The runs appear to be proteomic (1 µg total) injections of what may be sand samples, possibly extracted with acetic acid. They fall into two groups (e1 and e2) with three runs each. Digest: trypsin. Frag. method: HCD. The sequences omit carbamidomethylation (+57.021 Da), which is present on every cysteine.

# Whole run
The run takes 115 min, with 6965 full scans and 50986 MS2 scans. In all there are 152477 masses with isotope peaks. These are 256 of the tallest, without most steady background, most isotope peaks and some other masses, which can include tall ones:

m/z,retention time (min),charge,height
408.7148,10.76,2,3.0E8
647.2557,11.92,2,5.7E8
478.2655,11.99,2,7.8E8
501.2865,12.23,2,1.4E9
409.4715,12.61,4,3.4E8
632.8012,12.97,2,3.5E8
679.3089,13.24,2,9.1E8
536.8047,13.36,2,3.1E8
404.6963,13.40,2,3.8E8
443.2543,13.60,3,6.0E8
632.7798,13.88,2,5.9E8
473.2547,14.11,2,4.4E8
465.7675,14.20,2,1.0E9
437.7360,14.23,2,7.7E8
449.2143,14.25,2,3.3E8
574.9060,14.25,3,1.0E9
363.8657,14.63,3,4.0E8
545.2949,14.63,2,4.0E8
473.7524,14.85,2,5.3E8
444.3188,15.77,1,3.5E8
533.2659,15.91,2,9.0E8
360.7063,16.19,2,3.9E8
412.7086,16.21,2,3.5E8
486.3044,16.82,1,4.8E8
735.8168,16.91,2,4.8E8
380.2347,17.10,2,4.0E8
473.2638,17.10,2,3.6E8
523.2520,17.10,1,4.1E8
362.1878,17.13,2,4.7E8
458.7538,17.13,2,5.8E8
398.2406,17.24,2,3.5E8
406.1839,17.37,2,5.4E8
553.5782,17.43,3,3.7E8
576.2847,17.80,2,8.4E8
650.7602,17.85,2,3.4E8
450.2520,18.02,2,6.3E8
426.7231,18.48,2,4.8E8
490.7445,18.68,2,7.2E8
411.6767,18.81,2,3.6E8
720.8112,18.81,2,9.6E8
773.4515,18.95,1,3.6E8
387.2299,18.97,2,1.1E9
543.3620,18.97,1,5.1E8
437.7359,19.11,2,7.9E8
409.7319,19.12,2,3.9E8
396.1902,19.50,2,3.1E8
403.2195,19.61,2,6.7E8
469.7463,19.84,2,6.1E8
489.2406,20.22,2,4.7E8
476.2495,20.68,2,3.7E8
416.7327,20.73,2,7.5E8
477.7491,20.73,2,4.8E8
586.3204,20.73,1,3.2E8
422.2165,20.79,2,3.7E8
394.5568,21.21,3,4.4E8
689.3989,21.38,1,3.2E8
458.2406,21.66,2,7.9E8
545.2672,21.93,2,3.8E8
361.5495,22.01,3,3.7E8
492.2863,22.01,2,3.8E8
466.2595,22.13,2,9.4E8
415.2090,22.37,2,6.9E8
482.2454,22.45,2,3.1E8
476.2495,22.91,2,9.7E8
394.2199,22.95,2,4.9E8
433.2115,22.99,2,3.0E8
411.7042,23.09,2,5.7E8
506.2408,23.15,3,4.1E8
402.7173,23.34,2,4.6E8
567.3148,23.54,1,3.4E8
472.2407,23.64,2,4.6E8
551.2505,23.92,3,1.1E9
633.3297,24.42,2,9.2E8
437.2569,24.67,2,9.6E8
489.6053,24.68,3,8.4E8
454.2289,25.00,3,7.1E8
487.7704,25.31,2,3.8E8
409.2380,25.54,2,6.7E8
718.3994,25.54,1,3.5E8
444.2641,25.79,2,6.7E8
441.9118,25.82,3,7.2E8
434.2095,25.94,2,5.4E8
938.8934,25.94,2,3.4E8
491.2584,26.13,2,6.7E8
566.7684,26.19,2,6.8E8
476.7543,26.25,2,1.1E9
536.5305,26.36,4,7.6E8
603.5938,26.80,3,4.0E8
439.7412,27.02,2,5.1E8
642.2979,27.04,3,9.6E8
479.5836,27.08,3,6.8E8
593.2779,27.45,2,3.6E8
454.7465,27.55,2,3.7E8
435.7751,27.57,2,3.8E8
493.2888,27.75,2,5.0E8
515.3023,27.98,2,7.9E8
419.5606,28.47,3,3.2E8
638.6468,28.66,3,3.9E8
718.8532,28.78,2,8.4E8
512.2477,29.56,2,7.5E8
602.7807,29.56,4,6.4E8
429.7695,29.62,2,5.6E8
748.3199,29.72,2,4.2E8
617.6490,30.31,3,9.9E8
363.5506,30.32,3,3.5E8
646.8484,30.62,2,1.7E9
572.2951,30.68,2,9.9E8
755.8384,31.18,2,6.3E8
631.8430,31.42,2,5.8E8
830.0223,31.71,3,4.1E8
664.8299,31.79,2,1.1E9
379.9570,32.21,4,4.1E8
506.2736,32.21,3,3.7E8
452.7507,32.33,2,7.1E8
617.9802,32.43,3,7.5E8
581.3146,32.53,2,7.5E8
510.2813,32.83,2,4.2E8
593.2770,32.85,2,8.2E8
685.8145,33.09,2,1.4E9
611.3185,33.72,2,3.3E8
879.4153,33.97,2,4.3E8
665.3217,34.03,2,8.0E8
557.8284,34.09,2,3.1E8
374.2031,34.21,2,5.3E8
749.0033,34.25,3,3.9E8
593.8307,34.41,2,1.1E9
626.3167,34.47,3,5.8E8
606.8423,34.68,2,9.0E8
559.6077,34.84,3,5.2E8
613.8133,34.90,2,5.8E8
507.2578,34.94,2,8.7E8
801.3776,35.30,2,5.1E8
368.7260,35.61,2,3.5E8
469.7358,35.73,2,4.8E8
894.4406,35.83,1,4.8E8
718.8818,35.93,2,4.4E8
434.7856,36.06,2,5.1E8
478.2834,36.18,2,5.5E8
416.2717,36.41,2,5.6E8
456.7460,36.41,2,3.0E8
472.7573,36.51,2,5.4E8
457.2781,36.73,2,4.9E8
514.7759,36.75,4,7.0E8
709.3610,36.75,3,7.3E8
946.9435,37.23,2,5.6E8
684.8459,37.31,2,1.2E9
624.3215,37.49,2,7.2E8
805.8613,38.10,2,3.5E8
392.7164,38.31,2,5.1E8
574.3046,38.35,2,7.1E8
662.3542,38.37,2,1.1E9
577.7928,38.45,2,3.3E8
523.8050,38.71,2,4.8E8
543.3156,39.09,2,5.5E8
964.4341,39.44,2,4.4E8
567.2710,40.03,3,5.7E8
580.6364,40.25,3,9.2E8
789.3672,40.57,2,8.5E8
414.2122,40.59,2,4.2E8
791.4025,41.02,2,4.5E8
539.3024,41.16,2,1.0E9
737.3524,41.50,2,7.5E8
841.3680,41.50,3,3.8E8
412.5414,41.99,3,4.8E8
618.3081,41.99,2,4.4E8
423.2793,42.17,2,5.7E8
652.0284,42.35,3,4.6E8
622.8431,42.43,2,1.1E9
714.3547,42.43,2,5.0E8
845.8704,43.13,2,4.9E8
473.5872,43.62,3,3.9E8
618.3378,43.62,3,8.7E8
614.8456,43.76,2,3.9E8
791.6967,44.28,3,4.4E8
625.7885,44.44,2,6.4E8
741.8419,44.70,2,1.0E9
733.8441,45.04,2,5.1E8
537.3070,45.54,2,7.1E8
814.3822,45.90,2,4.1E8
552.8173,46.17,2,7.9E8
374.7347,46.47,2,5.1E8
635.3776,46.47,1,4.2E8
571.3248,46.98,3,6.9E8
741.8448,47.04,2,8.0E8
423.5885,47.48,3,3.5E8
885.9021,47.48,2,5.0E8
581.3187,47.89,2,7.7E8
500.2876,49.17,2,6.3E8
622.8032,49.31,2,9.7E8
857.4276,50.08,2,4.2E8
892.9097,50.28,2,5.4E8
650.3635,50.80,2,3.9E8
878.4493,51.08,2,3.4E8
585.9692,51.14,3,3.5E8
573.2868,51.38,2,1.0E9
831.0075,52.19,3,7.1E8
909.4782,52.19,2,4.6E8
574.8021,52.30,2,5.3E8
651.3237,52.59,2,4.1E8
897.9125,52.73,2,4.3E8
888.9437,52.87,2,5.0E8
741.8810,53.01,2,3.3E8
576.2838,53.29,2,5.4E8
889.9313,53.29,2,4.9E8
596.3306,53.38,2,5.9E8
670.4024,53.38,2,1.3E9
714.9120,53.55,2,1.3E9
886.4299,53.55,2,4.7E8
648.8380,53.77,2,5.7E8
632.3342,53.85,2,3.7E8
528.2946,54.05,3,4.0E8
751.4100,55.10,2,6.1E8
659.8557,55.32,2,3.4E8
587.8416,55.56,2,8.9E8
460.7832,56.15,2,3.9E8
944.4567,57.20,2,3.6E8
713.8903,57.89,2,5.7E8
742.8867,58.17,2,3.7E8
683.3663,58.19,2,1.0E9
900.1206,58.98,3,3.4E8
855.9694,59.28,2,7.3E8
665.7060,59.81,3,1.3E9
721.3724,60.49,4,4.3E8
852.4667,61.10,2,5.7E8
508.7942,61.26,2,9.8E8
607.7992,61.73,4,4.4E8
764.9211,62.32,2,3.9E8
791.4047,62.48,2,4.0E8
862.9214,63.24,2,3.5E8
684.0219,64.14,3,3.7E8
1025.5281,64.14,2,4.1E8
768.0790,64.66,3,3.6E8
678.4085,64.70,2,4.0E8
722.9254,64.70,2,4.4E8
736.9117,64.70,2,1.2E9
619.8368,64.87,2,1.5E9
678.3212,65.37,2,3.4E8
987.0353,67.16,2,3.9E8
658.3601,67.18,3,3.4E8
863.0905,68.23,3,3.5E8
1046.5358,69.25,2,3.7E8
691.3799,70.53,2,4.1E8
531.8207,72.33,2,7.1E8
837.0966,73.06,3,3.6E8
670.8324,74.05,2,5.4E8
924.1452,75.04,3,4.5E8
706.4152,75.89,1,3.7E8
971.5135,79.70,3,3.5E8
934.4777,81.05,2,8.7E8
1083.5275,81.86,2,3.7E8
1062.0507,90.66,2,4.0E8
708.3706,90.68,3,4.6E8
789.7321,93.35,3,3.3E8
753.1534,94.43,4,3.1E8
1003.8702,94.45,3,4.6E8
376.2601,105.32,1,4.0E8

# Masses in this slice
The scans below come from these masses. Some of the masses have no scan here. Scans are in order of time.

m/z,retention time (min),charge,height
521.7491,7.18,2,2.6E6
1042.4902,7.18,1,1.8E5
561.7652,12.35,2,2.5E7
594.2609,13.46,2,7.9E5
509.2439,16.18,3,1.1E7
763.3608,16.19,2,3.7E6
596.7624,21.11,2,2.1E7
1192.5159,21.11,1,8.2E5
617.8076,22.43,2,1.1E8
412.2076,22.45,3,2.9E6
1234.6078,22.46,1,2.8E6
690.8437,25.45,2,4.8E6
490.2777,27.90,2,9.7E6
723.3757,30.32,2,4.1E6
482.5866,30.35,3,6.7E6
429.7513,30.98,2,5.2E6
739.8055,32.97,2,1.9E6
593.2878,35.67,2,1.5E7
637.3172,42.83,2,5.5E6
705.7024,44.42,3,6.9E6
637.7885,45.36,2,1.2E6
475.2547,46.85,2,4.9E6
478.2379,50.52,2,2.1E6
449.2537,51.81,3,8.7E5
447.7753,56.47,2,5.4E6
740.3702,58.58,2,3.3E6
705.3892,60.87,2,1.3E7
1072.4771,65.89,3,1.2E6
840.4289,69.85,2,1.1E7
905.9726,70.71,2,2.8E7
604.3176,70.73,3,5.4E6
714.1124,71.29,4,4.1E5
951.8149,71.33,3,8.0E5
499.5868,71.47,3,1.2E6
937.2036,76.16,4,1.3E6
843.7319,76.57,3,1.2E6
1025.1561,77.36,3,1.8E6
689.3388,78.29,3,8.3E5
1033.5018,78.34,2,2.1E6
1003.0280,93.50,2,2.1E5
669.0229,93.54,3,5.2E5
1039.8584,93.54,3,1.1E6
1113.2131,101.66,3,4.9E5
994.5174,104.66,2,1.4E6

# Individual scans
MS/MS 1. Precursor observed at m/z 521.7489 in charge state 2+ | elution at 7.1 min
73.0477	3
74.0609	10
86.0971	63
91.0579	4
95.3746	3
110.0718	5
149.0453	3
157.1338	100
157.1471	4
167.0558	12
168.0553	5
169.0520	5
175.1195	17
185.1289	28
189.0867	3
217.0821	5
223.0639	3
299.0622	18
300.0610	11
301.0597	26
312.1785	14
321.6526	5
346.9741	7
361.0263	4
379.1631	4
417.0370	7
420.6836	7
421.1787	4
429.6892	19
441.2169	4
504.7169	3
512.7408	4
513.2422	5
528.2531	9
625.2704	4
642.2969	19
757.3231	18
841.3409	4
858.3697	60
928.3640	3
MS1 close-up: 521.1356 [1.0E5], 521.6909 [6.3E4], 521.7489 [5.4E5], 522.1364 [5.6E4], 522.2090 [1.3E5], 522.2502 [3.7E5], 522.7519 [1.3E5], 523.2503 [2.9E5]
Ions assigned:
y1 175.1195
y2 312.1785
y3 441.2169
y4 528.2531
y5 642.2969
y5 2+ 321.6526
y6 757.3231
y6 2+ 379.1631
y7 858.3697
y7 2+ 429.6892
b2 185.1289
y5-NH3 625.2704
y7-NH3 841.3409
y7-H2O 2+ 420.6836
y7-NH3 2+ 421.1787
a2 157.1338
prec-H2O 2+ 512.7408
prec-NH3 2+ 513.2422
int. TD-CO 189.0867
int. TD 217.0821
imm. T 74.0609
imm. L/I 86.0971
imm. H 110.0718
Proposed peptide: AITDNSEHR
ID confidence: near certain
Other contenders: none

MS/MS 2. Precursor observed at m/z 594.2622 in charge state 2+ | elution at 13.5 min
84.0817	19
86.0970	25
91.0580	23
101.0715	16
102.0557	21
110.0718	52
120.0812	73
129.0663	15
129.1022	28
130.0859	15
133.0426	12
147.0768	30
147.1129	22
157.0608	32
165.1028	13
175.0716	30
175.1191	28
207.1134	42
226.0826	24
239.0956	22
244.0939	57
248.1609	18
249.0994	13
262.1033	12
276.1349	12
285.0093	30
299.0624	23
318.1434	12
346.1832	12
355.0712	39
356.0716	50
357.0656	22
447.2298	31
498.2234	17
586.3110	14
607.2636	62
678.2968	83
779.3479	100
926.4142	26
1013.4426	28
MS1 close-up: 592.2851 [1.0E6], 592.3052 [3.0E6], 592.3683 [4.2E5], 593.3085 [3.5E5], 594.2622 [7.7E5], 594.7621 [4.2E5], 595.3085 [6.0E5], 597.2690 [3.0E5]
Ions assigned:
y1 175.1191
y3 346.1832
y4 447.2298
y5 607.2636
y6 678.2968
y7 779.3479
y8 926.4142
y9 1013.4426
b2 175.0716
b3 262.1033
y9-H2O 2+ 498.2234
b2-H2O 157.0608
b3-H2O 244.0939
a2 147.0768
imm. F 120.0812
imm. C(cam) 133.0426
Proposed peptide: SSSFTACTNGR
ID confidence: near certain
Other contenders: none

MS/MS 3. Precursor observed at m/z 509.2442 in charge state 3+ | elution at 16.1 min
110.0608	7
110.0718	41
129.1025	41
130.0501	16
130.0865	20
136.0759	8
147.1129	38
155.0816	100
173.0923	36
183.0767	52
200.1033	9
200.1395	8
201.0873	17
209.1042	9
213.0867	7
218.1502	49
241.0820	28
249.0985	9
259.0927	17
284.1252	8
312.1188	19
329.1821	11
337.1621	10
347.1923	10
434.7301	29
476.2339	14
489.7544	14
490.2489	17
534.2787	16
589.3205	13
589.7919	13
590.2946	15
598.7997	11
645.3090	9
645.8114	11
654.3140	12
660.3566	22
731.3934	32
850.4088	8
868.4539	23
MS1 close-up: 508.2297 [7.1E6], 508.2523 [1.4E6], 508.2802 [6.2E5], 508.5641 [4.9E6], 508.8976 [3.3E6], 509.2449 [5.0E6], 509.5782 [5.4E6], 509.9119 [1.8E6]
Ions assigned:
y1 147.1129
y2 218.1502
y3 347.1923
y4 476.2339
y5 589.3205
y6 660.3566
y7 731.3934
y8 868.4539
y8 2+ 434.7301
y10 2+ 534.2787
y11 2+ 598.7997
b2 201.0873
y1-H2O 129.1025
y1-NH3 130.0865
y2-H2O 200.1395
y3-H2O 329.1821
y9-H2O 2+ 489.7544
y9-NH3 2+ 490.2489
y11-H2O 2+ 589.7919
y12-H2O 2+ 654.3140
b2-H2O 183.0767
b3-H2O 312.1188
a2 173.0923
int. AQ 200.1033
int. HA 209.1042
int. EE-H2O 241.0820
int. EE 259.0927
int. AQH 337.1621
imm. H 110.0718
y11-H2O 2+ 13C 590.2946
Proposed peptide: EAEEAQHAALEEAK
ID confidence: near certain
Other contenders: none

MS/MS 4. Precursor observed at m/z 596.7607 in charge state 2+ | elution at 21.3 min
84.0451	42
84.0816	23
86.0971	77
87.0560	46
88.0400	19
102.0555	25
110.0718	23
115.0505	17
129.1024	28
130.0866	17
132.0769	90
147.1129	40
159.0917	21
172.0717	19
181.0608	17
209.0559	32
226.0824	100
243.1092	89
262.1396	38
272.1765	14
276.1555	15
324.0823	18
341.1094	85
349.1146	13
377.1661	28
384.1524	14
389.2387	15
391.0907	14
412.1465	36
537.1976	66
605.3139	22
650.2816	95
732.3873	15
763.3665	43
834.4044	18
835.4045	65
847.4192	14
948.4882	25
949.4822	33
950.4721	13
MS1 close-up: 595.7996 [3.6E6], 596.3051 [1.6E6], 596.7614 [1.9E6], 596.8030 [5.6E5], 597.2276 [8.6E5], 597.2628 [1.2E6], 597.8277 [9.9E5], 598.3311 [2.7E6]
Ions assigned:
y1 147.1129
y2 262.1396
y3 377.1661
y4 537.1976
y5 650.2816
y6 763.3665
y7 834.4044
y1-H2O 129.1024
y1-NH3 130.0866
b2-H2O 226.0824
b3-H2O 341.1094
b4-H2O 412.1465
a1 102.0555
int. CDD 391.0907
imm. E-H2O 84.0451
imm. K-NH3 84.0816
imm. L/I 86.0971
imm. N 87.0560
imm. D 88.0400
Proposed peptide: ENDAILCDDK
ID confidence: near certain
Other contenders: none

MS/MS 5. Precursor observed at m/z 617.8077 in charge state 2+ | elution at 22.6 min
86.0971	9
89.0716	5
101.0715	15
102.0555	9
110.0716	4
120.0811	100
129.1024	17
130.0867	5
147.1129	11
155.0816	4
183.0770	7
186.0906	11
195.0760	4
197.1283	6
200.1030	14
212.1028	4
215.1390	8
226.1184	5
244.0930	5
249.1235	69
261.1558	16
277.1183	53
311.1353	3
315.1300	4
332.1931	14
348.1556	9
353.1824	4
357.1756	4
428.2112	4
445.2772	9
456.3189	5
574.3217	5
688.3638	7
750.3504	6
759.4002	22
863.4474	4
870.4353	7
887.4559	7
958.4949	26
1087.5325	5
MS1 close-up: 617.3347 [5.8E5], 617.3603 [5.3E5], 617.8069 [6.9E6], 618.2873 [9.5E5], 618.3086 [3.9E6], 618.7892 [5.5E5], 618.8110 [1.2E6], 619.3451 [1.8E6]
Ions assigned:
y1 147.1129
y2 261.1558
y3 332.1931
y4 445.2772
y5 574.3217
y6 688.3638
y7 759.4002
y8 887.4559
y9 958.4949
y10 1087.5325
b2 277.1183
b3 348.1556
y1-H2O 129.1024
y1-NH3 130.0867
y8-NH3 870.4353
a2 249.1235
int. AQ 200.1030
int. NE 244.0930
int. ANE 315.1300
int. NEL 357.1756
int. ANEL 428.2112
imm. L/I 86.0971
imm. Q 101.0715
imm. E 102.0555
imm. F 120.0811
Proposed peptide: FEAQANELANK
ID confidence: near certain
Other contenders: none

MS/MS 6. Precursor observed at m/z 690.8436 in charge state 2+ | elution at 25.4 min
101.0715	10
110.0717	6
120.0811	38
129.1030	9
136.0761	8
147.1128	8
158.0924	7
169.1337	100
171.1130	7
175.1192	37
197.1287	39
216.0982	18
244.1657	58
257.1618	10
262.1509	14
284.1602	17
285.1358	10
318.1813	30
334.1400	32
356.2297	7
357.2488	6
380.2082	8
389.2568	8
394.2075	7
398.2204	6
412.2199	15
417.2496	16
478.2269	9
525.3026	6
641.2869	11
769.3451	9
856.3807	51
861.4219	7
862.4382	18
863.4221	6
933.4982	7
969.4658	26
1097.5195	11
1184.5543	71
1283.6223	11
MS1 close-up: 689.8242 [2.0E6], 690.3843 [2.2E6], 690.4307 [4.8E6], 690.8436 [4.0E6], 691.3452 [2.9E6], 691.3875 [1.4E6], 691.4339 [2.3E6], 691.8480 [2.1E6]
Ions assigned:
y1 175.1192
y2 262.1509
y4 478.2269
y5 641.2869
y6 769.3451
y7 856.3807
y8 969.4658
y9 1097.5195
y10 1184.5543
y11 1283.6223
b2 197.1287
b3 284.1602
b4 412.2199
b5 525.3026
y1-NH3 158.0924
b4-H2O 394.2075
a2 169.1337
int. SQ 216.0982
imm. Q 101.0715
imm. Y 136.0761
Proposed peptide: PVSQLSQYSESR
ID confidence: near certain
Other contenders: none

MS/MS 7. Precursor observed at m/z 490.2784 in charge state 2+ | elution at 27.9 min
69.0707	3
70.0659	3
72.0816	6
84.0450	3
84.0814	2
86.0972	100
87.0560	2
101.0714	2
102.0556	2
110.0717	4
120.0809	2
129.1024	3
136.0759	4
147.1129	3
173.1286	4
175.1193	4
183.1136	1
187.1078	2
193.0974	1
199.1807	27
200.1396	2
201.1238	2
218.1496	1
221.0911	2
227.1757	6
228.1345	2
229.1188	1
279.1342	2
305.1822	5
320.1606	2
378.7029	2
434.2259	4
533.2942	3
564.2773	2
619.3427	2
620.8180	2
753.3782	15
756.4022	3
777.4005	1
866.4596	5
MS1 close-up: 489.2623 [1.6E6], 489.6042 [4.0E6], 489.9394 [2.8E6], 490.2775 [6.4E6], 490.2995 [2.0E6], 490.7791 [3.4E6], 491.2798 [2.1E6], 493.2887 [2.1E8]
Ions assigned:
y1 147.1129
y2 218.1496
y3 305.1822
y4 434.2259
y5 533.2942
y7 753.3782
y8 866.4596
b2 227.1757
y1-H2O 129.1024
y2-H2O 200.1396
y2-NH3 201.1238
a2 199.1807
int. GY-CO 193.0974
int. GY 221.0911
int. VE 229.1188
int. GYV 320.1606
imm. V 72.0816
imm. E-H2O 84.0450
imm. K-NH3 84.0814
imm. L/I 86.0972
imm. E 102.0556
imm. Y 136.0759
Proposed peptide: ILGYVESAK
ID confidence: near certain
Other contenders: none

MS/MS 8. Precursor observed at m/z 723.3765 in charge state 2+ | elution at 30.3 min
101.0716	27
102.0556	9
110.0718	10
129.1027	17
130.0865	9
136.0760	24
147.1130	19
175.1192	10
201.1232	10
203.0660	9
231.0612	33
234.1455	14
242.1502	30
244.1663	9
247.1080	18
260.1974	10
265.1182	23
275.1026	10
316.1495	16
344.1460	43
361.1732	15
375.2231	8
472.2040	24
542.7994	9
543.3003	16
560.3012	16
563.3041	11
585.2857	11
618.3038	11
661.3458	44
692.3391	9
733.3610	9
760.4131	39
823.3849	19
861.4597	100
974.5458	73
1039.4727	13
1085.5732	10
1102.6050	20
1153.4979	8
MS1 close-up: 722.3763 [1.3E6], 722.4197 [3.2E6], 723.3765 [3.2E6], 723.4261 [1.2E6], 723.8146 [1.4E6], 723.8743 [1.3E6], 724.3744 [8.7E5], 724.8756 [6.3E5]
Ions assigned:
y1 147.1130
y2 244.1663
y4 560.3012
y5 661.3458
y6 760.4131
y7 861.4597
y8 974.5458
y9 1102.6050
b2 231.0612
b3 344.1460
b4 472.2040
b5 585.2857
y1-H2O 129.1027
y1-NH3 130.0865
y9-NH3 1085.5732
y9-H2O 2+ 542.7994
a2 203.0660
a3 316.1495
int. TV 201.1232
int. LQ 242.1502
imm. Q 101.0716
Proposed peptide: DDLQLTVTCRPK
ID confidence: near certain
Other contenders: none

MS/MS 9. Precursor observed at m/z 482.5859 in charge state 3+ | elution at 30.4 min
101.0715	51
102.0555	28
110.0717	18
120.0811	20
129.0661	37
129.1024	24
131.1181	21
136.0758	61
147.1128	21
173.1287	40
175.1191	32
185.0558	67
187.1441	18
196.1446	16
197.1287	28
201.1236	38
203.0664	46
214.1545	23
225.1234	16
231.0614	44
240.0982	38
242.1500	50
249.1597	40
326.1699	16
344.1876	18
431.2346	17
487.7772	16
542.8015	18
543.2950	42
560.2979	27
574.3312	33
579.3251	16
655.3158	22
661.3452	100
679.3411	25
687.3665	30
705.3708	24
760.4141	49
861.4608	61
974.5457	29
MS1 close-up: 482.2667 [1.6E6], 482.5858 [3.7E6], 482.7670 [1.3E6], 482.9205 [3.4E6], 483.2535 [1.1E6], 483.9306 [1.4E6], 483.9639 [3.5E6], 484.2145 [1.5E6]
Same neutral mass as scan 8, in a different charge state and at about the same time. The peaks in common include scan 8's b2, y1, y4, y5, y6, y7 and y8.
Ions assigned:
y1 147.1128
y4 560.2979
y5 661.3452
y6 760.4141
y7 861.4608
y7 2+ 431.2346
y8 974.5457
y8 2+ 487.7772
b2 231.0614
y1-H2O 129.1024
y9-H2O 2+ 542.8015
y9-NH3 2+ 543.2950
a2 203.0664
imm. Q 101.0715
Proposed peptide: DDLQLTVTCRPK
ID confidence: near certain
Other contenders: none

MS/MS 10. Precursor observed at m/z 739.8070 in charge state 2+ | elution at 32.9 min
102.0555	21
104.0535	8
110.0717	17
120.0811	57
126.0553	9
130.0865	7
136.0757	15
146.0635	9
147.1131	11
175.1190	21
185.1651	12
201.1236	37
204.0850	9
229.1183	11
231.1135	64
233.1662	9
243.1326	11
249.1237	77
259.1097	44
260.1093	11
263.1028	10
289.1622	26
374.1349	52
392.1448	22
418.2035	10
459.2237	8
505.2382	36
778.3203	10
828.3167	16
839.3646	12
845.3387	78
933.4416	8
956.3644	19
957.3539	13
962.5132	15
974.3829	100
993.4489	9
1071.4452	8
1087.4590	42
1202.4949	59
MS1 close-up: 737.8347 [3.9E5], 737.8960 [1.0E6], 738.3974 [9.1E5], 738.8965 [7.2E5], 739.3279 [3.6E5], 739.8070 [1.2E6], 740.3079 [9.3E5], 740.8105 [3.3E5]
Ions assigned:
y1 175.1190
y2 289.1622
y3 418.2035
y9 1087.4590
y10 1202.4949
b3 392.1448
b4 505.2382
b7 845.3387
b8 974.3829
b2-H2O 259.1097
b3-H2O 374.1349
b7-NH3 828.3167
b8-H2O 956.3644
b8-NH3 957.3539
a1 102.0555
a2 249.1237
int. DL-CO 201.1236
int. DL 229.1183
int. LE 243.1326
int. FD 263.1028
imm. F 120.0811
Proposed peptide: EFDLEN(-nh3)NESENR
ID confidence: long shot
Other contenders: EFDLENN(-nh3)ESENR - long shot
The fragments leave the site open.

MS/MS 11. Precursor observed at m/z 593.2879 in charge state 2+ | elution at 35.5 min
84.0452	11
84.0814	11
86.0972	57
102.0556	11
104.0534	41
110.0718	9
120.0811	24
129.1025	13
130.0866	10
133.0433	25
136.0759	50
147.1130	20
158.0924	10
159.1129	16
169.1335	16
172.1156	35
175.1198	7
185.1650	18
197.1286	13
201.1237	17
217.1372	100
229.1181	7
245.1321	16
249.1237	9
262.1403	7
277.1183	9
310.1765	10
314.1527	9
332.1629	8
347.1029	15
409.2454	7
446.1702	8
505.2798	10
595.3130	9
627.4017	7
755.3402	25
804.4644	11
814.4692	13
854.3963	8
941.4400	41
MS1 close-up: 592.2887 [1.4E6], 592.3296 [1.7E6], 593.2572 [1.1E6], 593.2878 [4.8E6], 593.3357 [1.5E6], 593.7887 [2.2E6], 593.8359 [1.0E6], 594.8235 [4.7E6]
Ions assigned:
y1 147.1130
y2 310.1765
y3 409.2454
y5 595.3130
y6 755.3402
y8 941.4400
b2 245.1321
b3 332.1629
y1-H2O 129.1025
y1-NH3 130.0866
b3-H2O 314.1527
a2 217.1372
int. LS 201.1237
int. EV 229.1181
int. CGE 347.1029
int. VCGE 446.1702
imm. E-H2O 84.0452
imm. K-NH3 84.0814
imm. L/I 86.0972
imm. E 102.0556
imm. M 104.0534
imm. C(cam) 133.0433
imm. Y 136.0759
Proposed peptide: MLSVCGEVYK
ID confidence: near certain
Other contenders: none

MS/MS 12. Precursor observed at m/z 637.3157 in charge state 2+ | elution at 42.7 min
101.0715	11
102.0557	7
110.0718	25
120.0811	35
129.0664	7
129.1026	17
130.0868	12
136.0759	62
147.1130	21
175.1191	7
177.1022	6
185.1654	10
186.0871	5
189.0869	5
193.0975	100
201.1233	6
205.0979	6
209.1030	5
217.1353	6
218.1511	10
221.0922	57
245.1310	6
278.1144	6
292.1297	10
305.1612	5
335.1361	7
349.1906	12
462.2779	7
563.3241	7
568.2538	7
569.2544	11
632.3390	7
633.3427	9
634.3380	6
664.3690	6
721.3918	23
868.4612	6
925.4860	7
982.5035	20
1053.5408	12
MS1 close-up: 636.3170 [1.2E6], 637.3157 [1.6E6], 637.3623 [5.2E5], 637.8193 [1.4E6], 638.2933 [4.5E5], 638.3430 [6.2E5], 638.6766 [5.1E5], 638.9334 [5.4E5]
Ions assigned:
y1 147.1130
y2 218.1511
y3 349.1906
y4 462.2779
y5 563.3241
y6 664.3690
y7 721.3918
y8 868.4612
y9 925.4860
y10 982.5035
y11 1053.5408
b2 221.0922
b3 292.1297
y1-H2O 129.1026
y1-NH3 130.0868
y2-NH3 201.1233
a2 193.0975
int. AG-CO 101.0715
int. AG 129.0664
int. GF-CO 177.1022
int. AGG 186.0871
int. GF 205.0979
int. LM-CO 217.1353
int. LM 245.1310
imm. F 120.0811
imm. Y 136.0759
Proposed peptide: GYAGGFGTTLMAK
ID confidence: near certain
Other contenders: none

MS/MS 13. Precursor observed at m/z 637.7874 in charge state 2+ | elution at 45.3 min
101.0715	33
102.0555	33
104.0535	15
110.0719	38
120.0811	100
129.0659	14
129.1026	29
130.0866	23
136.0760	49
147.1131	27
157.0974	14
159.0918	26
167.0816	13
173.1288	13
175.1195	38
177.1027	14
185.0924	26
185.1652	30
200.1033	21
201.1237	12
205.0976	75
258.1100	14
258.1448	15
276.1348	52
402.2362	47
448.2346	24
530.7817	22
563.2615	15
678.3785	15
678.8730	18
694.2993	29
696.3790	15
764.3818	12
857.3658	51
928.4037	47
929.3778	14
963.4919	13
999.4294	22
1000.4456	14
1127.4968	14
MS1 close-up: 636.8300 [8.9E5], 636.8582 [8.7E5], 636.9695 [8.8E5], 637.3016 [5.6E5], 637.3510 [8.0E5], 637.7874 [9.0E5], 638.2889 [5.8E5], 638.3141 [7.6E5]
Ions assigned:
y1 175.1195
y3 448.2346
y4 563.2615
y5 694.2993
y6 857.3658
y7 928.4037
y10 1127.4968
b2 205.0976
b3 276.1348
a2 177.1027
int. GA-CO 101.0715
int. GA 129.0659
int. GAA 200.1033
imm. M 104.0535
imm. F 120.0811
imm. Y 136.0760
Proposed peptide: FGAAAYMDCIR
ID confidence: near certain
Other contenders: none

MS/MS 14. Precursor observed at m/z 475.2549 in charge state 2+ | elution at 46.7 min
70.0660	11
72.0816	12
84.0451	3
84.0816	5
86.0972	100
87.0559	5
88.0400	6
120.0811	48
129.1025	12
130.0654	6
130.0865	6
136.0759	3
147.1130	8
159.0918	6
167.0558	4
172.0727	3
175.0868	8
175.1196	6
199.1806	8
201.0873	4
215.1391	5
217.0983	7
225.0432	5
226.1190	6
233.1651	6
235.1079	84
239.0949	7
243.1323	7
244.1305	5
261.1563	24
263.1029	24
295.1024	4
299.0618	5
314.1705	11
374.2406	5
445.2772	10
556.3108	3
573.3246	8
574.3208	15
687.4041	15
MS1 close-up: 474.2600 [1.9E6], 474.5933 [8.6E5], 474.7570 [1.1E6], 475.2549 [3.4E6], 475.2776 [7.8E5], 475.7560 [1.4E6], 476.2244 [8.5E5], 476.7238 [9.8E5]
Ions assigned:
y1 147.1130
y2 261.1563
y3 374.2406
y4 445.2772
y5 574.3208
y6 687.4041
b2 263.1029
y1-H2O 129.1025
y1-NH3 130.0865
y2-NH3 244.1305
y5-H2O 556.3108
a1 88.0400
a2 235.1079
int. EA 201.0873
int. LE-CO 215.1391
int. LE 243.1323
int. LEA 314.1705
imm. E-H2O 84.0451
imm. K-NH3 84.0816
imm. L/I 86.0972
imm. N 87.0559
imm. F 120.0811
Proposed peptide: DFLEAINK
ID confidence: near certain
Other contenders: none

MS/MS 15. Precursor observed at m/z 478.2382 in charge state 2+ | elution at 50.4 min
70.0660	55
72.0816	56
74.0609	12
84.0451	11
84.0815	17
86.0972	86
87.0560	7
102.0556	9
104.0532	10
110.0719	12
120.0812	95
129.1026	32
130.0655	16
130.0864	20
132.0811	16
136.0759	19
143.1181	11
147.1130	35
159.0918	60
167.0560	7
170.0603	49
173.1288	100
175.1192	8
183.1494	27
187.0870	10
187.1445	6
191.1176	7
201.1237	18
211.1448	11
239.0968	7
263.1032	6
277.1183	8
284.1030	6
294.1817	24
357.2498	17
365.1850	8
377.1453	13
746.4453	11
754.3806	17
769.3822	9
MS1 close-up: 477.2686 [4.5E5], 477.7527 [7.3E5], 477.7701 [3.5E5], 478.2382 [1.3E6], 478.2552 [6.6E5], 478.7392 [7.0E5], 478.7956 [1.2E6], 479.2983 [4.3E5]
Ions assigned:
y1 147.1130
y2 294.1817
y6 769.3822
y1-H2O 129.1026
y1-NH3 130.0864
b2-NH3 284.1030
int. NDF 377.1453
imm. V 72.0816
imm. K-NH3 84.0815
imm. N 87.0560
imm. F 120.0812
imm. W 159.0918
Proposed peptide: WNDFVFK
ID confidence: very likely
Other contenders: none

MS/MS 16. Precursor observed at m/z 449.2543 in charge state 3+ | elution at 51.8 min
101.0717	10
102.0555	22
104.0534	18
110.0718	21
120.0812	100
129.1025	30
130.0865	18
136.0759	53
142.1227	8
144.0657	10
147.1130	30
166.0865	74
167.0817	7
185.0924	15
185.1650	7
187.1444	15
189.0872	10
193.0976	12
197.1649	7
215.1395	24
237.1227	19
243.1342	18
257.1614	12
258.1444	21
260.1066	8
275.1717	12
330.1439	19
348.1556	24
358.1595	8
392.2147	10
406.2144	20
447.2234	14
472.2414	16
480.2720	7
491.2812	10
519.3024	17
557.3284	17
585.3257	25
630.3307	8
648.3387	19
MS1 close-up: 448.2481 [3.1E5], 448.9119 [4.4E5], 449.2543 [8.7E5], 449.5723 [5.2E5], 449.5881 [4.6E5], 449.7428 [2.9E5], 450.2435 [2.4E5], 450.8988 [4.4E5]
Ions assigned:
y1 147.1130
y2 275.1717
y3 406.2144
y4 519.3024
y5 648.3387
b4 472.2414
b5 585.3257
y1-H2O 129.1025
y1-NH3 130.0865
y2-H2O 257.1614
y2-NH3 258.1444
y5-H2O 630.3307
a5 557.3284
int. DEI 358.1595
imm. Q 101.0717
imm. E 102.0555
imm. M 104.0534
Proposed peptide: KVDEILELMQK
ID confidence: near certain
Other contenders: none

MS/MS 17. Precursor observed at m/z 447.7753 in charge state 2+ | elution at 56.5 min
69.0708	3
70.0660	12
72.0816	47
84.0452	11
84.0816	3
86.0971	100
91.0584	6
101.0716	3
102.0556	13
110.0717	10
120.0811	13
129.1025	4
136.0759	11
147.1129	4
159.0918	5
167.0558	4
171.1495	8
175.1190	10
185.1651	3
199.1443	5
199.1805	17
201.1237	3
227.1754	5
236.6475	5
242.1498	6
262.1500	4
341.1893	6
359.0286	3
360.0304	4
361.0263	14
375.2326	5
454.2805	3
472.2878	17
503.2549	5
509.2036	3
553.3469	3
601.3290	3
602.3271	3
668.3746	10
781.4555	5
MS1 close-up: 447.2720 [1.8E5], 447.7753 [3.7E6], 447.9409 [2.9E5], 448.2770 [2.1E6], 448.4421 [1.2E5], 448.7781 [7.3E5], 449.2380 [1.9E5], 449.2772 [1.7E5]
Ions assigned:
y1 147.1129
y3 341.1893
y4 454.2805
y5 553.3469
y6 668.3746
y7 781.4555
b2 227.1754
y1-H2O 129.1025
a2 199.1805
imm. V 72.0816
imm. K-NH3 84.0816
imm. L/I 86.0971
imm. H 110.0717
Proposed peptide: ILDVLHGK
ID confidence: very likely
Other contenders: none

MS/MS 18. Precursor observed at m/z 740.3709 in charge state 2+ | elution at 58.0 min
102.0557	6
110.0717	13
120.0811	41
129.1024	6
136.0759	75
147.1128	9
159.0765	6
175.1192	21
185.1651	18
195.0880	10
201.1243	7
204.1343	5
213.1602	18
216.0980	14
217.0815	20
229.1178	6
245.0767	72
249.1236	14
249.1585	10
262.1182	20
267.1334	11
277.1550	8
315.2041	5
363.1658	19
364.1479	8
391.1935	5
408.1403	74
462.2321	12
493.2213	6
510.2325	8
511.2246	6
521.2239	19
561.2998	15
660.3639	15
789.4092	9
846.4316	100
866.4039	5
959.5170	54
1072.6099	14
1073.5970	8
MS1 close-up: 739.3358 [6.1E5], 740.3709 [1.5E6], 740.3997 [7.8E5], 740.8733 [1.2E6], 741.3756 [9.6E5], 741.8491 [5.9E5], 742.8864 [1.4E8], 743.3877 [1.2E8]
Ions assigned:
y1 175.1192
y3 391.1935
y4 462.2321
y5 561.2998
y6 660.3639
y7 789.4092
y8 846.4316
y9 959.5170
y10 1072.6099
b2 245.0767
b3 408.1403
b4 521.2239
a2 217.0815
int. AS 159.0765
int. EV-CO 201.1243
int. EV 229.1178
int. YL-CO 249.1585
int. YL 277.1550
imm. E 102.0557
imm. Y 136.0759
Proposed peptide: DEYLIGEVVASER
ID confidence: near certain
Other contenders: none

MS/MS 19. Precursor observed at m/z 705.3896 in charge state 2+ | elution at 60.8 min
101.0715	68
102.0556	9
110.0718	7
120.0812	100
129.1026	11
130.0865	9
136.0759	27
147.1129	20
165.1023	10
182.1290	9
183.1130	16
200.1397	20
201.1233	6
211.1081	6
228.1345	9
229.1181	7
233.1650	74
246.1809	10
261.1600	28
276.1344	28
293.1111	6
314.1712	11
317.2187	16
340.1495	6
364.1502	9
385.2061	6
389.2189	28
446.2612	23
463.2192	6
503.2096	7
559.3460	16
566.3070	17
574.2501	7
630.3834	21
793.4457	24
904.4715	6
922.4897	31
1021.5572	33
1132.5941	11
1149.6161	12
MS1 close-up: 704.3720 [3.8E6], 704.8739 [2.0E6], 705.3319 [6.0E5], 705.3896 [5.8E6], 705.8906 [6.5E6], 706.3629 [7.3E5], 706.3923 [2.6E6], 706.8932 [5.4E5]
Ions assigned:
y1 147.1129
y2 246.1809
y3 317.2187
y4 446.2612
y5 559.3460
y6 630.3834
y7 793.4457
y8 922.4897
y9 1021.5572
y10 1149.6161
b2 261.1600
b3 389.2189
y1-H2O 129.1026
y1-NH3 130.0865
y8-H2O 904.4715
y10-NH3 1132.5941
y10-H2O 2+ 566.3070
a2 233.1650
int. QV-CO 200.1397
int. VE-CO 201.1233
int. VE-H2O 211.1081
int. QV 228.1345
int. VE 229.1181
int. FQ 276.1344
int. EY 293.1111
int. AIE 314.1712
int. EYA 364.1502
int. AIEA 385.2061
int. VEYA 463.2192
imm. Q 101.0715
imm. E 102.0556
imm. F 120.0812
imm. Y 136.0759
Proposed peptide: LFQVEYAIEAVK
ID confidence: near certain
Other contenders: none

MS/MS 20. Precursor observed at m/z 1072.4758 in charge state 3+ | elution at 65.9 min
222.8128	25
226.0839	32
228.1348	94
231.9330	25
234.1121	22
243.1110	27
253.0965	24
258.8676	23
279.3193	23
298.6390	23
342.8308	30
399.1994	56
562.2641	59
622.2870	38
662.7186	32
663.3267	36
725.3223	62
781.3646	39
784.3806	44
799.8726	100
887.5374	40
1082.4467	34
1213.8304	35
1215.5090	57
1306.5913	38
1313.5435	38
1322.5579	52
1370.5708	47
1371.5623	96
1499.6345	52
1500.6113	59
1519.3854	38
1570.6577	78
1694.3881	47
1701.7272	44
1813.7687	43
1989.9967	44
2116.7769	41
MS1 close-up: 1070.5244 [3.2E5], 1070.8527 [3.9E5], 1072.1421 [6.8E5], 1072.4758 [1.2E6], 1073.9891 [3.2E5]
Ions assigned:
y3 399.1994
y4 562.2641
y5 725.3223
y10 1313.5435
y11 1370.5708
y12 1499.6345
y13 1570.6577
y21 2+ 1215.5090
y23 2+ 1322.5579
b2 228.1348
y11 13C 1371.5623
Proposed peptide: VQNQTN(deam)VIEASAEQMAEGGSEEWYYHDK picked at isotope +1
ID confidence: toss-up
Other contenders: VQNQTNVIEASAEQMAEGGSEEWYYHDK picked at isotope +2 - long shot; VQN(deam)QTNVIEASAEQMAEGGSEEWYYHDK picked at isotope +1 - long shot
Either deamidation, or the instrument picked a heavier isotope.

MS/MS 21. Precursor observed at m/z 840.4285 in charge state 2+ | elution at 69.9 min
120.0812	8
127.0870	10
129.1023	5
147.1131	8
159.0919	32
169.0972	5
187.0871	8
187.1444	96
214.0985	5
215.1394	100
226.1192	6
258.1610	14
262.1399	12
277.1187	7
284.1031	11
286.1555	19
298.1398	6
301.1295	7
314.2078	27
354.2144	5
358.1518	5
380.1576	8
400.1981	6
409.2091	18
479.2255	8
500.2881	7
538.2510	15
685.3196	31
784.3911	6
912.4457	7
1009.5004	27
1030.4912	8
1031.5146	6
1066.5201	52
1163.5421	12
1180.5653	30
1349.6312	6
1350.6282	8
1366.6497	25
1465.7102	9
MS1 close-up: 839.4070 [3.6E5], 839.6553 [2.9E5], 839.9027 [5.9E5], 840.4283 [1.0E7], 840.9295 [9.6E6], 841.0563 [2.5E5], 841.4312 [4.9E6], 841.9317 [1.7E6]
Ions assigned:
y1 147.1131
y2 262.1399
y3 409.2091
y4 538.2510
y5 685.3196
y6 784.3911
y8 912.4457
y9 1009.5004
y10 1066.5201
y11 1180.5653
y12 1366.6497
y13 1465.7102
b2 215.1394
b3 314.2078
b4 500.2881
y1-H2O 129.1023
y11-NH3 1163.5421
a2 187.1444
int. PA 169.0972
int. GPA 226.1192
int. VW-CO 258.1610
int. FE 277.1187
int. VW 286.1555
int. WN 301.1295
int. WNG 358.1518
int. VWN 400.1981
imm. F 120.0812
imm. W 159.0919
Proposed peptide: TIVWNGPAGVFEFDK
ID confidence: near certain
Other contenders: none

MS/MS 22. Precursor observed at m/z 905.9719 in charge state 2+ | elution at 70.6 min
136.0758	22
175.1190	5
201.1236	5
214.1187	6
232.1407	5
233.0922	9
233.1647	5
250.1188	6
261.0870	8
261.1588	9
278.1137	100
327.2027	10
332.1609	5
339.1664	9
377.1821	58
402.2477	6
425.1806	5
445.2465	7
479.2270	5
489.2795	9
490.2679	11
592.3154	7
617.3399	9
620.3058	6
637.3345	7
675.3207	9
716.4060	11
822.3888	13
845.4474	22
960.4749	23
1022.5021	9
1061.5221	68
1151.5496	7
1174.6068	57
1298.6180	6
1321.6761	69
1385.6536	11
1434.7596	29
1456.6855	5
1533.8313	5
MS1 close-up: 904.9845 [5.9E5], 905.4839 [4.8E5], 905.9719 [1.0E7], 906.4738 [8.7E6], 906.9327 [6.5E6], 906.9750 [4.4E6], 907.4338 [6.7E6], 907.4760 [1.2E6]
Ions assigned:
y1 175.1190
y2 232.1407
y4 402.2477
y5 489.2795
y6 617.3399
y7 716.4060
y8 845.4474
y9 960.4749
y10 1061.5221
y11 1174.6068
y12 1321.6761
y13 1434.7596
y14 1533.8313
b2 278.1137
b3 377.1821
b4 490.2679
b5 637.3345
b2-NH3 261.0870
b5-NH3 620.3058
a2 250.1188
int. NV 214.1187
int. LF-CO 233.1647
int. LF 261.1588
int. NVL 327.2027
imm. Y 136.0758
Proposed peptide: YNVLFITDEVQSGLGR
ID confidence: near certain
Other contenders: none
Further peaks fit a co-eluting peptide: EVQASFETVFGGNWNK, 2+, precursor 906.93. Ions: y6 675.3207, y7 822.3888, y9 1022.5021, y10 1151.5496, y11 1298.6180, y12 1385.6536, y13 1456.6855

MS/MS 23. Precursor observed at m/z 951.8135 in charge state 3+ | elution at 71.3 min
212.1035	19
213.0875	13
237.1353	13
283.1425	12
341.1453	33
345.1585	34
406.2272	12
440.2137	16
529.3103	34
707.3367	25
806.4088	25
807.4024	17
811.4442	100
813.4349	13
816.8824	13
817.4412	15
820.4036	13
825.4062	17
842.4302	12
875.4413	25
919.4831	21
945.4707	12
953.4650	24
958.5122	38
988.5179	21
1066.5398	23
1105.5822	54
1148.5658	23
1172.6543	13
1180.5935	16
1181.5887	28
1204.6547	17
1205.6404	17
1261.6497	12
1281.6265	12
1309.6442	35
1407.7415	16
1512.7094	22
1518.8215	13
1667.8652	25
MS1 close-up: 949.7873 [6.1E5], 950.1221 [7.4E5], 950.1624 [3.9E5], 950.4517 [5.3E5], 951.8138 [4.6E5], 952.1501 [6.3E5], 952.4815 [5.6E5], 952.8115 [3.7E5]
Ions assigned:
y5 529.3103
y8 811.4442
y8 2+ 406.2272
y9 958.5122
y10 1105.5822
y11 1204.6547
b6 707.3367
b7 806.4088
b8 919.4831
b10 1181.5887
b11 1309.6442
b14-NH3 2+ 816.8824
int. PN 212.1035
int. HV 237.1353
int. PGQ 283.1425
int. DQP 341.1453
int. PNEV 440.2137
Proposed peptide: PETELHVIFDQPNEVFFPGQPISGR
ID confidence: very likely
Other contenders: none

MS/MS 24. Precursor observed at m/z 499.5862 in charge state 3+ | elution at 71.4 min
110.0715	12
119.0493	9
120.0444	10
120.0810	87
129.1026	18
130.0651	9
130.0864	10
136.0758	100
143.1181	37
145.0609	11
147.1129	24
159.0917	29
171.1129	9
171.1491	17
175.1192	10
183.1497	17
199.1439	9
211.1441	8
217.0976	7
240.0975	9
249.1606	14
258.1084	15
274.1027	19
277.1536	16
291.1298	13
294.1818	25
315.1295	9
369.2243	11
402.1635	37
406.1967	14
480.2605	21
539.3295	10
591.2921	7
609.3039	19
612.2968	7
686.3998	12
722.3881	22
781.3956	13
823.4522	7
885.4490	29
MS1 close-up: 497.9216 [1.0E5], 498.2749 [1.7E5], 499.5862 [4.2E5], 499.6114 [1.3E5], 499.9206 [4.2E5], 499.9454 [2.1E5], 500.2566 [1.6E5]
Ions assigned:
y1 147.1129
y2 294.1818
y3 480.2605
y4 609.3039
y5 722.3881
y6 885.4490
b2 145.0609
b3 274.1027
b4 402.1635
b6 612.2968
y1-H2O 129.1026
y1-NH3 130.0864
y2-NH3 277.1536
y4-H2O 591.2921
int. PL-CO 183.1497
int. PL 211.1441
int. EQ-H2O 240.0975
int. EQ 258.1084
int. GEQ 315.1295
int. YLE 406.1967
imm. F 120.0810
imm. Y 136.0758
imm. W 159.0917
Proposed peptide: SGEQPLYLEWFK
ID confidence: near certain
Other contenders: none

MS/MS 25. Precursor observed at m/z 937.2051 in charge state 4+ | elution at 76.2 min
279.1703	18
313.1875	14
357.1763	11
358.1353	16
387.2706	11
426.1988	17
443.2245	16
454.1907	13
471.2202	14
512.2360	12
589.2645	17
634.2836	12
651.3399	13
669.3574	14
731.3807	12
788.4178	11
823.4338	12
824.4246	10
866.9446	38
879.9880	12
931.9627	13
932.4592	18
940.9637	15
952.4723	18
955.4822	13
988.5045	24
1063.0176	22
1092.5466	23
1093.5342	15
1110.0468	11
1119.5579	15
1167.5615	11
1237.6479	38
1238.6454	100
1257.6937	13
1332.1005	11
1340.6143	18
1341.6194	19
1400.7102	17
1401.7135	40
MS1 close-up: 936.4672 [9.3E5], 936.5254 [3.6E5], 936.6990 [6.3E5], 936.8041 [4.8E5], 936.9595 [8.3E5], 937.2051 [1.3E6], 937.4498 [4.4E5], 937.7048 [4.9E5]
Ions assigned:
y3 387.2706
y8 955.4822
y9 1092.5466
y13 2+ 731.3807
y15 2+ 823.4338
y16 2+ 866.9446
y18 2+ 988.5045
y20 2+ 1110.0468
y21 2+ 1167.5615
b3 313.1875
b6 669.3574
b9 952.4723
b6-H2O 651.3399
int. QLD 357.1763
int. CGHV 454.1907
int. PDAID 512.2360
Proposed peptide: QLAQLDPDAIDETDNEGWSALLNAAHCGHVDIVR picked at isotope +2
ID confidence: very likely
Other contenders: none

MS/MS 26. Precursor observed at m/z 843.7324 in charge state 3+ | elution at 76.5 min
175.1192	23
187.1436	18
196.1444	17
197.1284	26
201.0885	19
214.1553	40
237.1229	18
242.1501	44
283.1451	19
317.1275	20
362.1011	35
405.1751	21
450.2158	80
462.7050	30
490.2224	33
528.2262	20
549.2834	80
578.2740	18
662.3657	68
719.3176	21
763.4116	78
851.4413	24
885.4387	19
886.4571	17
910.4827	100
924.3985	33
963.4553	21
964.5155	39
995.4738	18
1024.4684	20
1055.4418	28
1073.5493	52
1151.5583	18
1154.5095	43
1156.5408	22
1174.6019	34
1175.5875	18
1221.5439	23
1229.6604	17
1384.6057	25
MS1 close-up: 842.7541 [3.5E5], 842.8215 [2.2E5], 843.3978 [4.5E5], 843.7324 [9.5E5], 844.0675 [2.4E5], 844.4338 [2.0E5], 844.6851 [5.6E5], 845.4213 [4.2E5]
Ions assigned:
y1 175.1192
y4 450.2158
y5 549.2834
y6 662.3657
y7 763.4116
y8 910.4827
y9 1073.5493
y10 1174.6019
b3 317.1275
b8 924.3985
b8 2+ 462.7050
b9 1055.4418
b9 2+ 528.2262
b10 1154.5095
b13-H2O 2+ 719.3176
int. AE 201.0885
int. QI-CO 214.1553
int. QI 242.1501
Proposed peptide: MGQIQDHNMVAETYFTLVGMSR picked at isotope +1
ID confidence: near certain
Other contenders: none

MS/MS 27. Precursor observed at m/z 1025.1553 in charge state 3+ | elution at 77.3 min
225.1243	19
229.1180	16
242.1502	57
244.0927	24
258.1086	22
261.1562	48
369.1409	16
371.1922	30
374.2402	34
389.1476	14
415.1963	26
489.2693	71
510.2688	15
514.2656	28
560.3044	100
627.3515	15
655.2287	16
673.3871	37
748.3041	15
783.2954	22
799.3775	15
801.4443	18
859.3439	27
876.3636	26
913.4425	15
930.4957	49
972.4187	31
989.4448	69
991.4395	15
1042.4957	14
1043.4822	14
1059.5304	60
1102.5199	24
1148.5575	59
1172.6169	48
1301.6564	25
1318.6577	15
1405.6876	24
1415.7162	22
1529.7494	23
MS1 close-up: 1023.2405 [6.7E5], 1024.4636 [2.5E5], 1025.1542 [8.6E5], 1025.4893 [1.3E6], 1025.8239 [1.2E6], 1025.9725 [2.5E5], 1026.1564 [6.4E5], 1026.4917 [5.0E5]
Ions assigned:
y2 261.1562
y3 374.2402
y4 489.2693
y5 560.3044
y6 673.3871
y7 801.4443
y8 930.4957
y9 1059.5304
y10 1172.6169
y11 1301.6564
y12 1415.7162
y13 1529.7494
b2 242.1502
b3 371.1922
b7 876.3636
b8 989.4448
b9 1102.5199
y9-NH3 1042.4957
y16-H2O 2+ 913.4425
b2-NH3 225.1243
b7-NH3 859.3439
b8-NH3 972.4187
int. DL 229.1180
int. EN 244.0927
int. QE 258.1086
int. QEM 389.1476
Proposed peptide: LQEMMENLIQANENNELEEQIADLNK
ID confidence: near certain
Other contenders: none

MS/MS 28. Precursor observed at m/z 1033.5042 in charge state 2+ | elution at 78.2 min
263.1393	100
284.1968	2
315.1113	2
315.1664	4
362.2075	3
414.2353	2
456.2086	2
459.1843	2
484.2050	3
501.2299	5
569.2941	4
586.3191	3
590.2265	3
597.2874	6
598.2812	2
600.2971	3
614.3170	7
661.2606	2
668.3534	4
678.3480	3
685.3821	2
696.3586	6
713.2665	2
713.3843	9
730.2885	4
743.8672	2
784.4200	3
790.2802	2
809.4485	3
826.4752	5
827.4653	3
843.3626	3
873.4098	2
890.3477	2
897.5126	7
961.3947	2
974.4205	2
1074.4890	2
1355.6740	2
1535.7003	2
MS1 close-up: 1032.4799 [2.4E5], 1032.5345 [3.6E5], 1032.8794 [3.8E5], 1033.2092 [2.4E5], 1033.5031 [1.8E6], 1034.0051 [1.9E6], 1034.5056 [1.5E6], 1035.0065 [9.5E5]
Ions assigned:
y2 263.1393
y3 362.2075
b5 501.2299
b6 614.3170
b7 713.3843
b8 826.4752
b9 897.5126
b14 1355.6740
b5-NH3 484.2050
b6-NH3 597.2874
b7-NH3 696.3586
b8-NH3 809.4485
a6 586.3191
int. VLA 284.1968
int. SNI 315.1664
int. SNIV 414.2353
Proposed peptide: LGESNIVLAGGTENMSMVPF
ID confidence: very likely
Other contenders: none

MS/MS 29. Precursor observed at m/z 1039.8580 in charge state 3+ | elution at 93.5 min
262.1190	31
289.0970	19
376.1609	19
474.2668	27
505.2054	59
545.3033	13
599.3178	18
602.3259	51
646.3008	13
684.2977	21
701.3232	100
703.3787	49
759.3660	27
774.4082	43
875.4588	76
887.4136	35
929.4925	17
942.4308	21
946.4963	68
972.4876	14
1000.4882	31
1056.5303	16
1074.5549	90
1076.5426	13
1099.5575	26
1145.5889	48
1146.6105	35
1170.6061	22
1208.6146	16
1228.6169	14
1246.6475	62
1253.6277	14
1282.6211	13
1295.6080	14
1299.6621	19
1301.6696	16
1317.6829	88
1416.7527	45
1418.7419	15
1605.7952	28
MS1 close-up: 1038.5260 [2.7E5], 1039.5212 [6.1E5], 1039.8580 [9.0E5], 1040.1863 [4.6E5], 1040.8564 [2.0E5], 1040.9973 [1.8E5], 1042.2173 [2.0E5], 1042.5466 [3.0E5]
Ions assigned:
y4 474.2668
y5 545.3033
y6 602.3259
y7 703.3787
y8 774.4082
y9 875.4588
y10 946.4963
y11 1074.5549
y12 1145.5889
y13 1246.6475
y14 1317.6829
y15 1416.7527
y24 2+ 1208.6146
b2 262.1190
b3 376.1609
b4 505.2054
b6 701.3232
b9 942.4308
y11-H2O 1056.5303
y13-H2O 1228.6169
b6-NH3 684.2977
b12-NH3 1282.6211
int. CQ 289.0970
int. PGSPFL 599.3178
int. PFLCQ 646.3008
Proposed peptide: FNNEPVPGSPFLCQLVATAQATATGAGLER picked at isotope +1
ID confidence: near certain
Other contenders: none

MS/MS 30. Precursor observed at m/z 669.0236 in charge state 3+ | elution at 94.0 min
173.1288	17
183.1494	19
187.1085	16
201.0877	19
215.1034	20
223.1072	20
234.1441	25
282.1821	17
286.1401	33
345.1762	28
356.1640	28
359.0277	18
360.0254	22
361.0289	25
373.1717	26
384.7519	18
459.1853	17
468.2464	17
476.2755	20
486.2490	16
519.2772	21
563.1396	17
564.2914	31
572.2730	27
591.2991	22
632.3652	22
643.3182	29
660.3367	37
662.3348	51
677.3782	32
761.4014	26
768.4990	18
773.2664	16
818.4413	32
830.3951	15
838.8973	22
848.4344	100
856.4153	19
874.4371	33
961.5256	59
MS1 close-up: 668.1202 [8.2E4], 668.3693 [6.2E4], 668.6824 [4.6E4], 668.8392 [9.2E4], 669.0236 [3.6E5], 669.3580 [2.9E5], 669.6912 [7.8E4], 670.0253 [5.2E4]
Ions assigned:
y2 234.1441
y4 476.2755
y5 591.2991
y6 662.3348
y7 761.4014
y8 848.4344
y9 961.5256
b6 660.3367
b8 874.4371
y3-H2O 345.1762
b4-NH3 459.1853
b5-NH3 572.2730
b6-NH3 643.3182
b8-H2O 856.4153
int. SV 187.1085
int. AE 201.0877
int. VD 215.1034
int. AVD 286.1401
int. SVAD 373.1717
Proposed peptide: QFAEIAVDAVLSVADIESK
ID confidence: near certain
Other contenders: none

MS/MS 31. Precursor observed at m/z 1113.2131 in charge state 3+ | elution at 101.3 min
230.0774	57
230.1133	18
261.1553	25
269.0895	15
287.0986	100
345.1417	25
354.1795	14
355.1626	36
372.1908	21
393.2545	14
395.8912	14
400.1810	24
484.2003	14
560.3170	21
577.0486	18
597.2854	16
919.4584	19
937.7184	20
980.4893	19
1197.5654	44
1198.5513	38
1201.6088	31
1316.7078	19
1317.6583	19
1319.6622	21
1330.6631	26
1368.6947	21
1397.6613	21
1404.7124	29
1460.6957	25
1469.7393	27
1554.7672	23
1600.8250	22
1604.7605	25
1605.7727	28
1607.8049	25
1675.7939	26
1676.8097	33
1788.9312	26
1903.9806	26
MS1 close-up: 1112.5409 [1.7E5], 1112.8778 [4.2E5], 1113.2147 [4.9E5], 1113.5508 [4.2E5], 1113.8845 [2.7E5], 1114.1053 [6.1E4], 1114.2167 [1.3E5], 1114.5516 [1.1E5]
Ions assigned:
y2 261.1553
y4 560.3170
y8 919.4584
y10 1197.5654
y12 1397.6613
y14 1607.8049
y24 2+ 1404.7124
b2 230.0774
b3 287.0986
b4 400.1810
y25-NH3 2+ 1460.6957
b3-H2O 269.0895
b12-NH3 1319.6622
Proposed peptide: DNGIEPIVTLFHFDMPLSIYDNGTSWLNK picked at isotope +1
ID confidence: very likely
Other contenders: none

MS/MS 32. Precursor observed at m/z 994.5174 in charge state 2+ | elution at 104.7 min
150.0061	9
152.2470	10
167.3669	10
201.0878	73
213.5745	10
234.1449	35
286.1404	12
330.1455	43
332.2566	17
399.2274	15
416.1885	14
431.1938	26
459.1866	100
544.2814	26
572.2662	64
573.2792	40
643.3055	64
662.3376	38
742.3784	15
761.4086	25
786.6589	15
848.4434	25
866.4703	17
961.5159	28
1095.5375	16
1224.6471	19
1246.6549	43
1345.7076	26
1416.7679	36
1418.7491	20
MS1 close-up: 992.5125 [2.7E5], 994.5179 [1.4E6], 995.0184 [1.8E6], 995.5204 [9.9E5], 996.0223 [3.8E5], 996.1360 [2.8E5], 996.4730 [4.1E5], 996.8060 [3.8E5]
Compared with scan 30, the neutral mass is about 17.03 Da lighter. The peaks in common include that scan's y2, y6, y7, y8 and y9. Shifted by that mass: that scan's b6 to 643.3055.
Ions assigned:
y2 234.1449
y6 662.3376
y7 761.4086
y8 848.4434
y9 961.5159
y12 1246.6549
y13 1345.7076
y14 1416.7679
b3 330.1455
b4 459.1866
b5 572.2662
b6 643.3055
b7 742.3784
y5-H2O 573.2792
a4 431.1938
a5 544.2814
int. AE 201.0878
int. AVD 286.1404
int. IAVD 399.2274
Proposed peptide: (pyro)-QFAEIAVDAVLSVADIESK
ID confidence: near certain
Other contenders: none

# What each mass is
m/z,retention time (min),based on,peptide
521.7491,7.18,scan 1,AITDNSEHR
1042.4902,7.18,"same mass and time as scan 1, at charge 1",AITDNSEHR
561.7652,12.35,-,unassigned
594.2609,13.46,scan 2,SSSFTACTNGR
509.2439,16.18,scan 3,EAEEAQHAALEEAK
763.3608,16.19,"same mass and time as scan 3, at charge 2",EAEEAQHAALEEAK
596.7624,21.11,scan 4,ENDAILCDDK
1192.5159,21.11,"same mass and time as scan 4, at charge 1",ENDAILCDDK
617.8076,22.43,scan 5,FEAQANELANK
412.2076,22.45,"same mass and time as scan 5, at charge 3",FEAQANELANK
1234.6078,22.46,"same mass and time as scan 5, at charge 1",FEAQANELANK
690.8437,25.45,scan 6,PVSQLSQYSESR
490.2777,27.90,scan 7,ILGYVESAK
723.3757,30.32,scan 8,DDLQLTVTCRPK
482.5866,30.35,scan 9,DDLQLTVTCRPK
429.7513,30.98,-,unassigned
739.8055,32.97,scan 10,EFDLEN(-nh3)NESENR (only a guess)
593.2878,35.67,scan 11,MLSVCGEVYK
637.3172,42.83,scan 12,GYAGGFGTTLMAK
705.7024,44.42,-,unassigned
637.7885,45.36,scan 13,FGAAAYMDCIR
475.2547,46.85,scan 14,DFLEAINK
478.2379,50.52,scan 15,WNDFVFK
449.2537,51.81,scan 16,KVDEILELMQK
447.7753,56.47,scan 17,ILDVLHGK
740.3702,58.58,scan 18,DEYLIGEVVASER
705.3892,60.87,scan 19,LFQVEYAIEAVK
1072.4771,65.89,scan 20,VQNQTN(deam)VIEASAEQMAEGGSEEWYYHDK picked at isotope +1 (uncertain)
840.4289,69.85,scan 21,TIVWNGPAGVFEFDK
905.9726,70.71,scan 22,YNVLFITDEVQSGLGR
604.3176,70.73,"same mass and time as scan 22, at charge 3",YNVLFITDEVQSGLGR
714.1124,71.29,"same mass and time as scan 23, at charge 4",PETELHVIFDQPNEVFFPGQPISGR
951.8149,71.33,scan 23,PETELHVIFDQPNEVFFPGQPISGR
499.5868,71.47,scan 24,SGEQPLYLEWFK
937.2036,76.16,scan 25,QLAQLDPDAIDETDNEGWSALLNAAHCGHVDIVR picked at isotope +2
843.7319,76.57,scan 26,MGQIQDHNMVAETYFTLVGMSR picked at isotope +1
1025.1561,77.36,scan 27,LQEMMENLIQANENNELEEQIADLNK
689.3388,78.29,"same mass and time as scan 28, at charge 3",LGESNIVLAGGTENMSMVPF
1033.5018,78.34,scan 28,LGESNIVLAGGTENMSMVPF
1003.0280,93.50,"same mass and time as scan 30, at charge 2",QFAEIAVDAVLSVADIESK
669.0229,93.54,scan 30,QFAEIAVDAVLSVADIESK
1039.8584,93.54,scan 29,FNNEPVPGSPFLCQLVATAQATATGAGLER picked at isotope +1
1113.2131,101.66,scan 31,DNGIEPIVTLFHFDMPLSIYDNGTSWLNK picked at isotope +1
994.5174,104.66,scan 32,(pyro)-QFAEIAVDAVLSVADIESK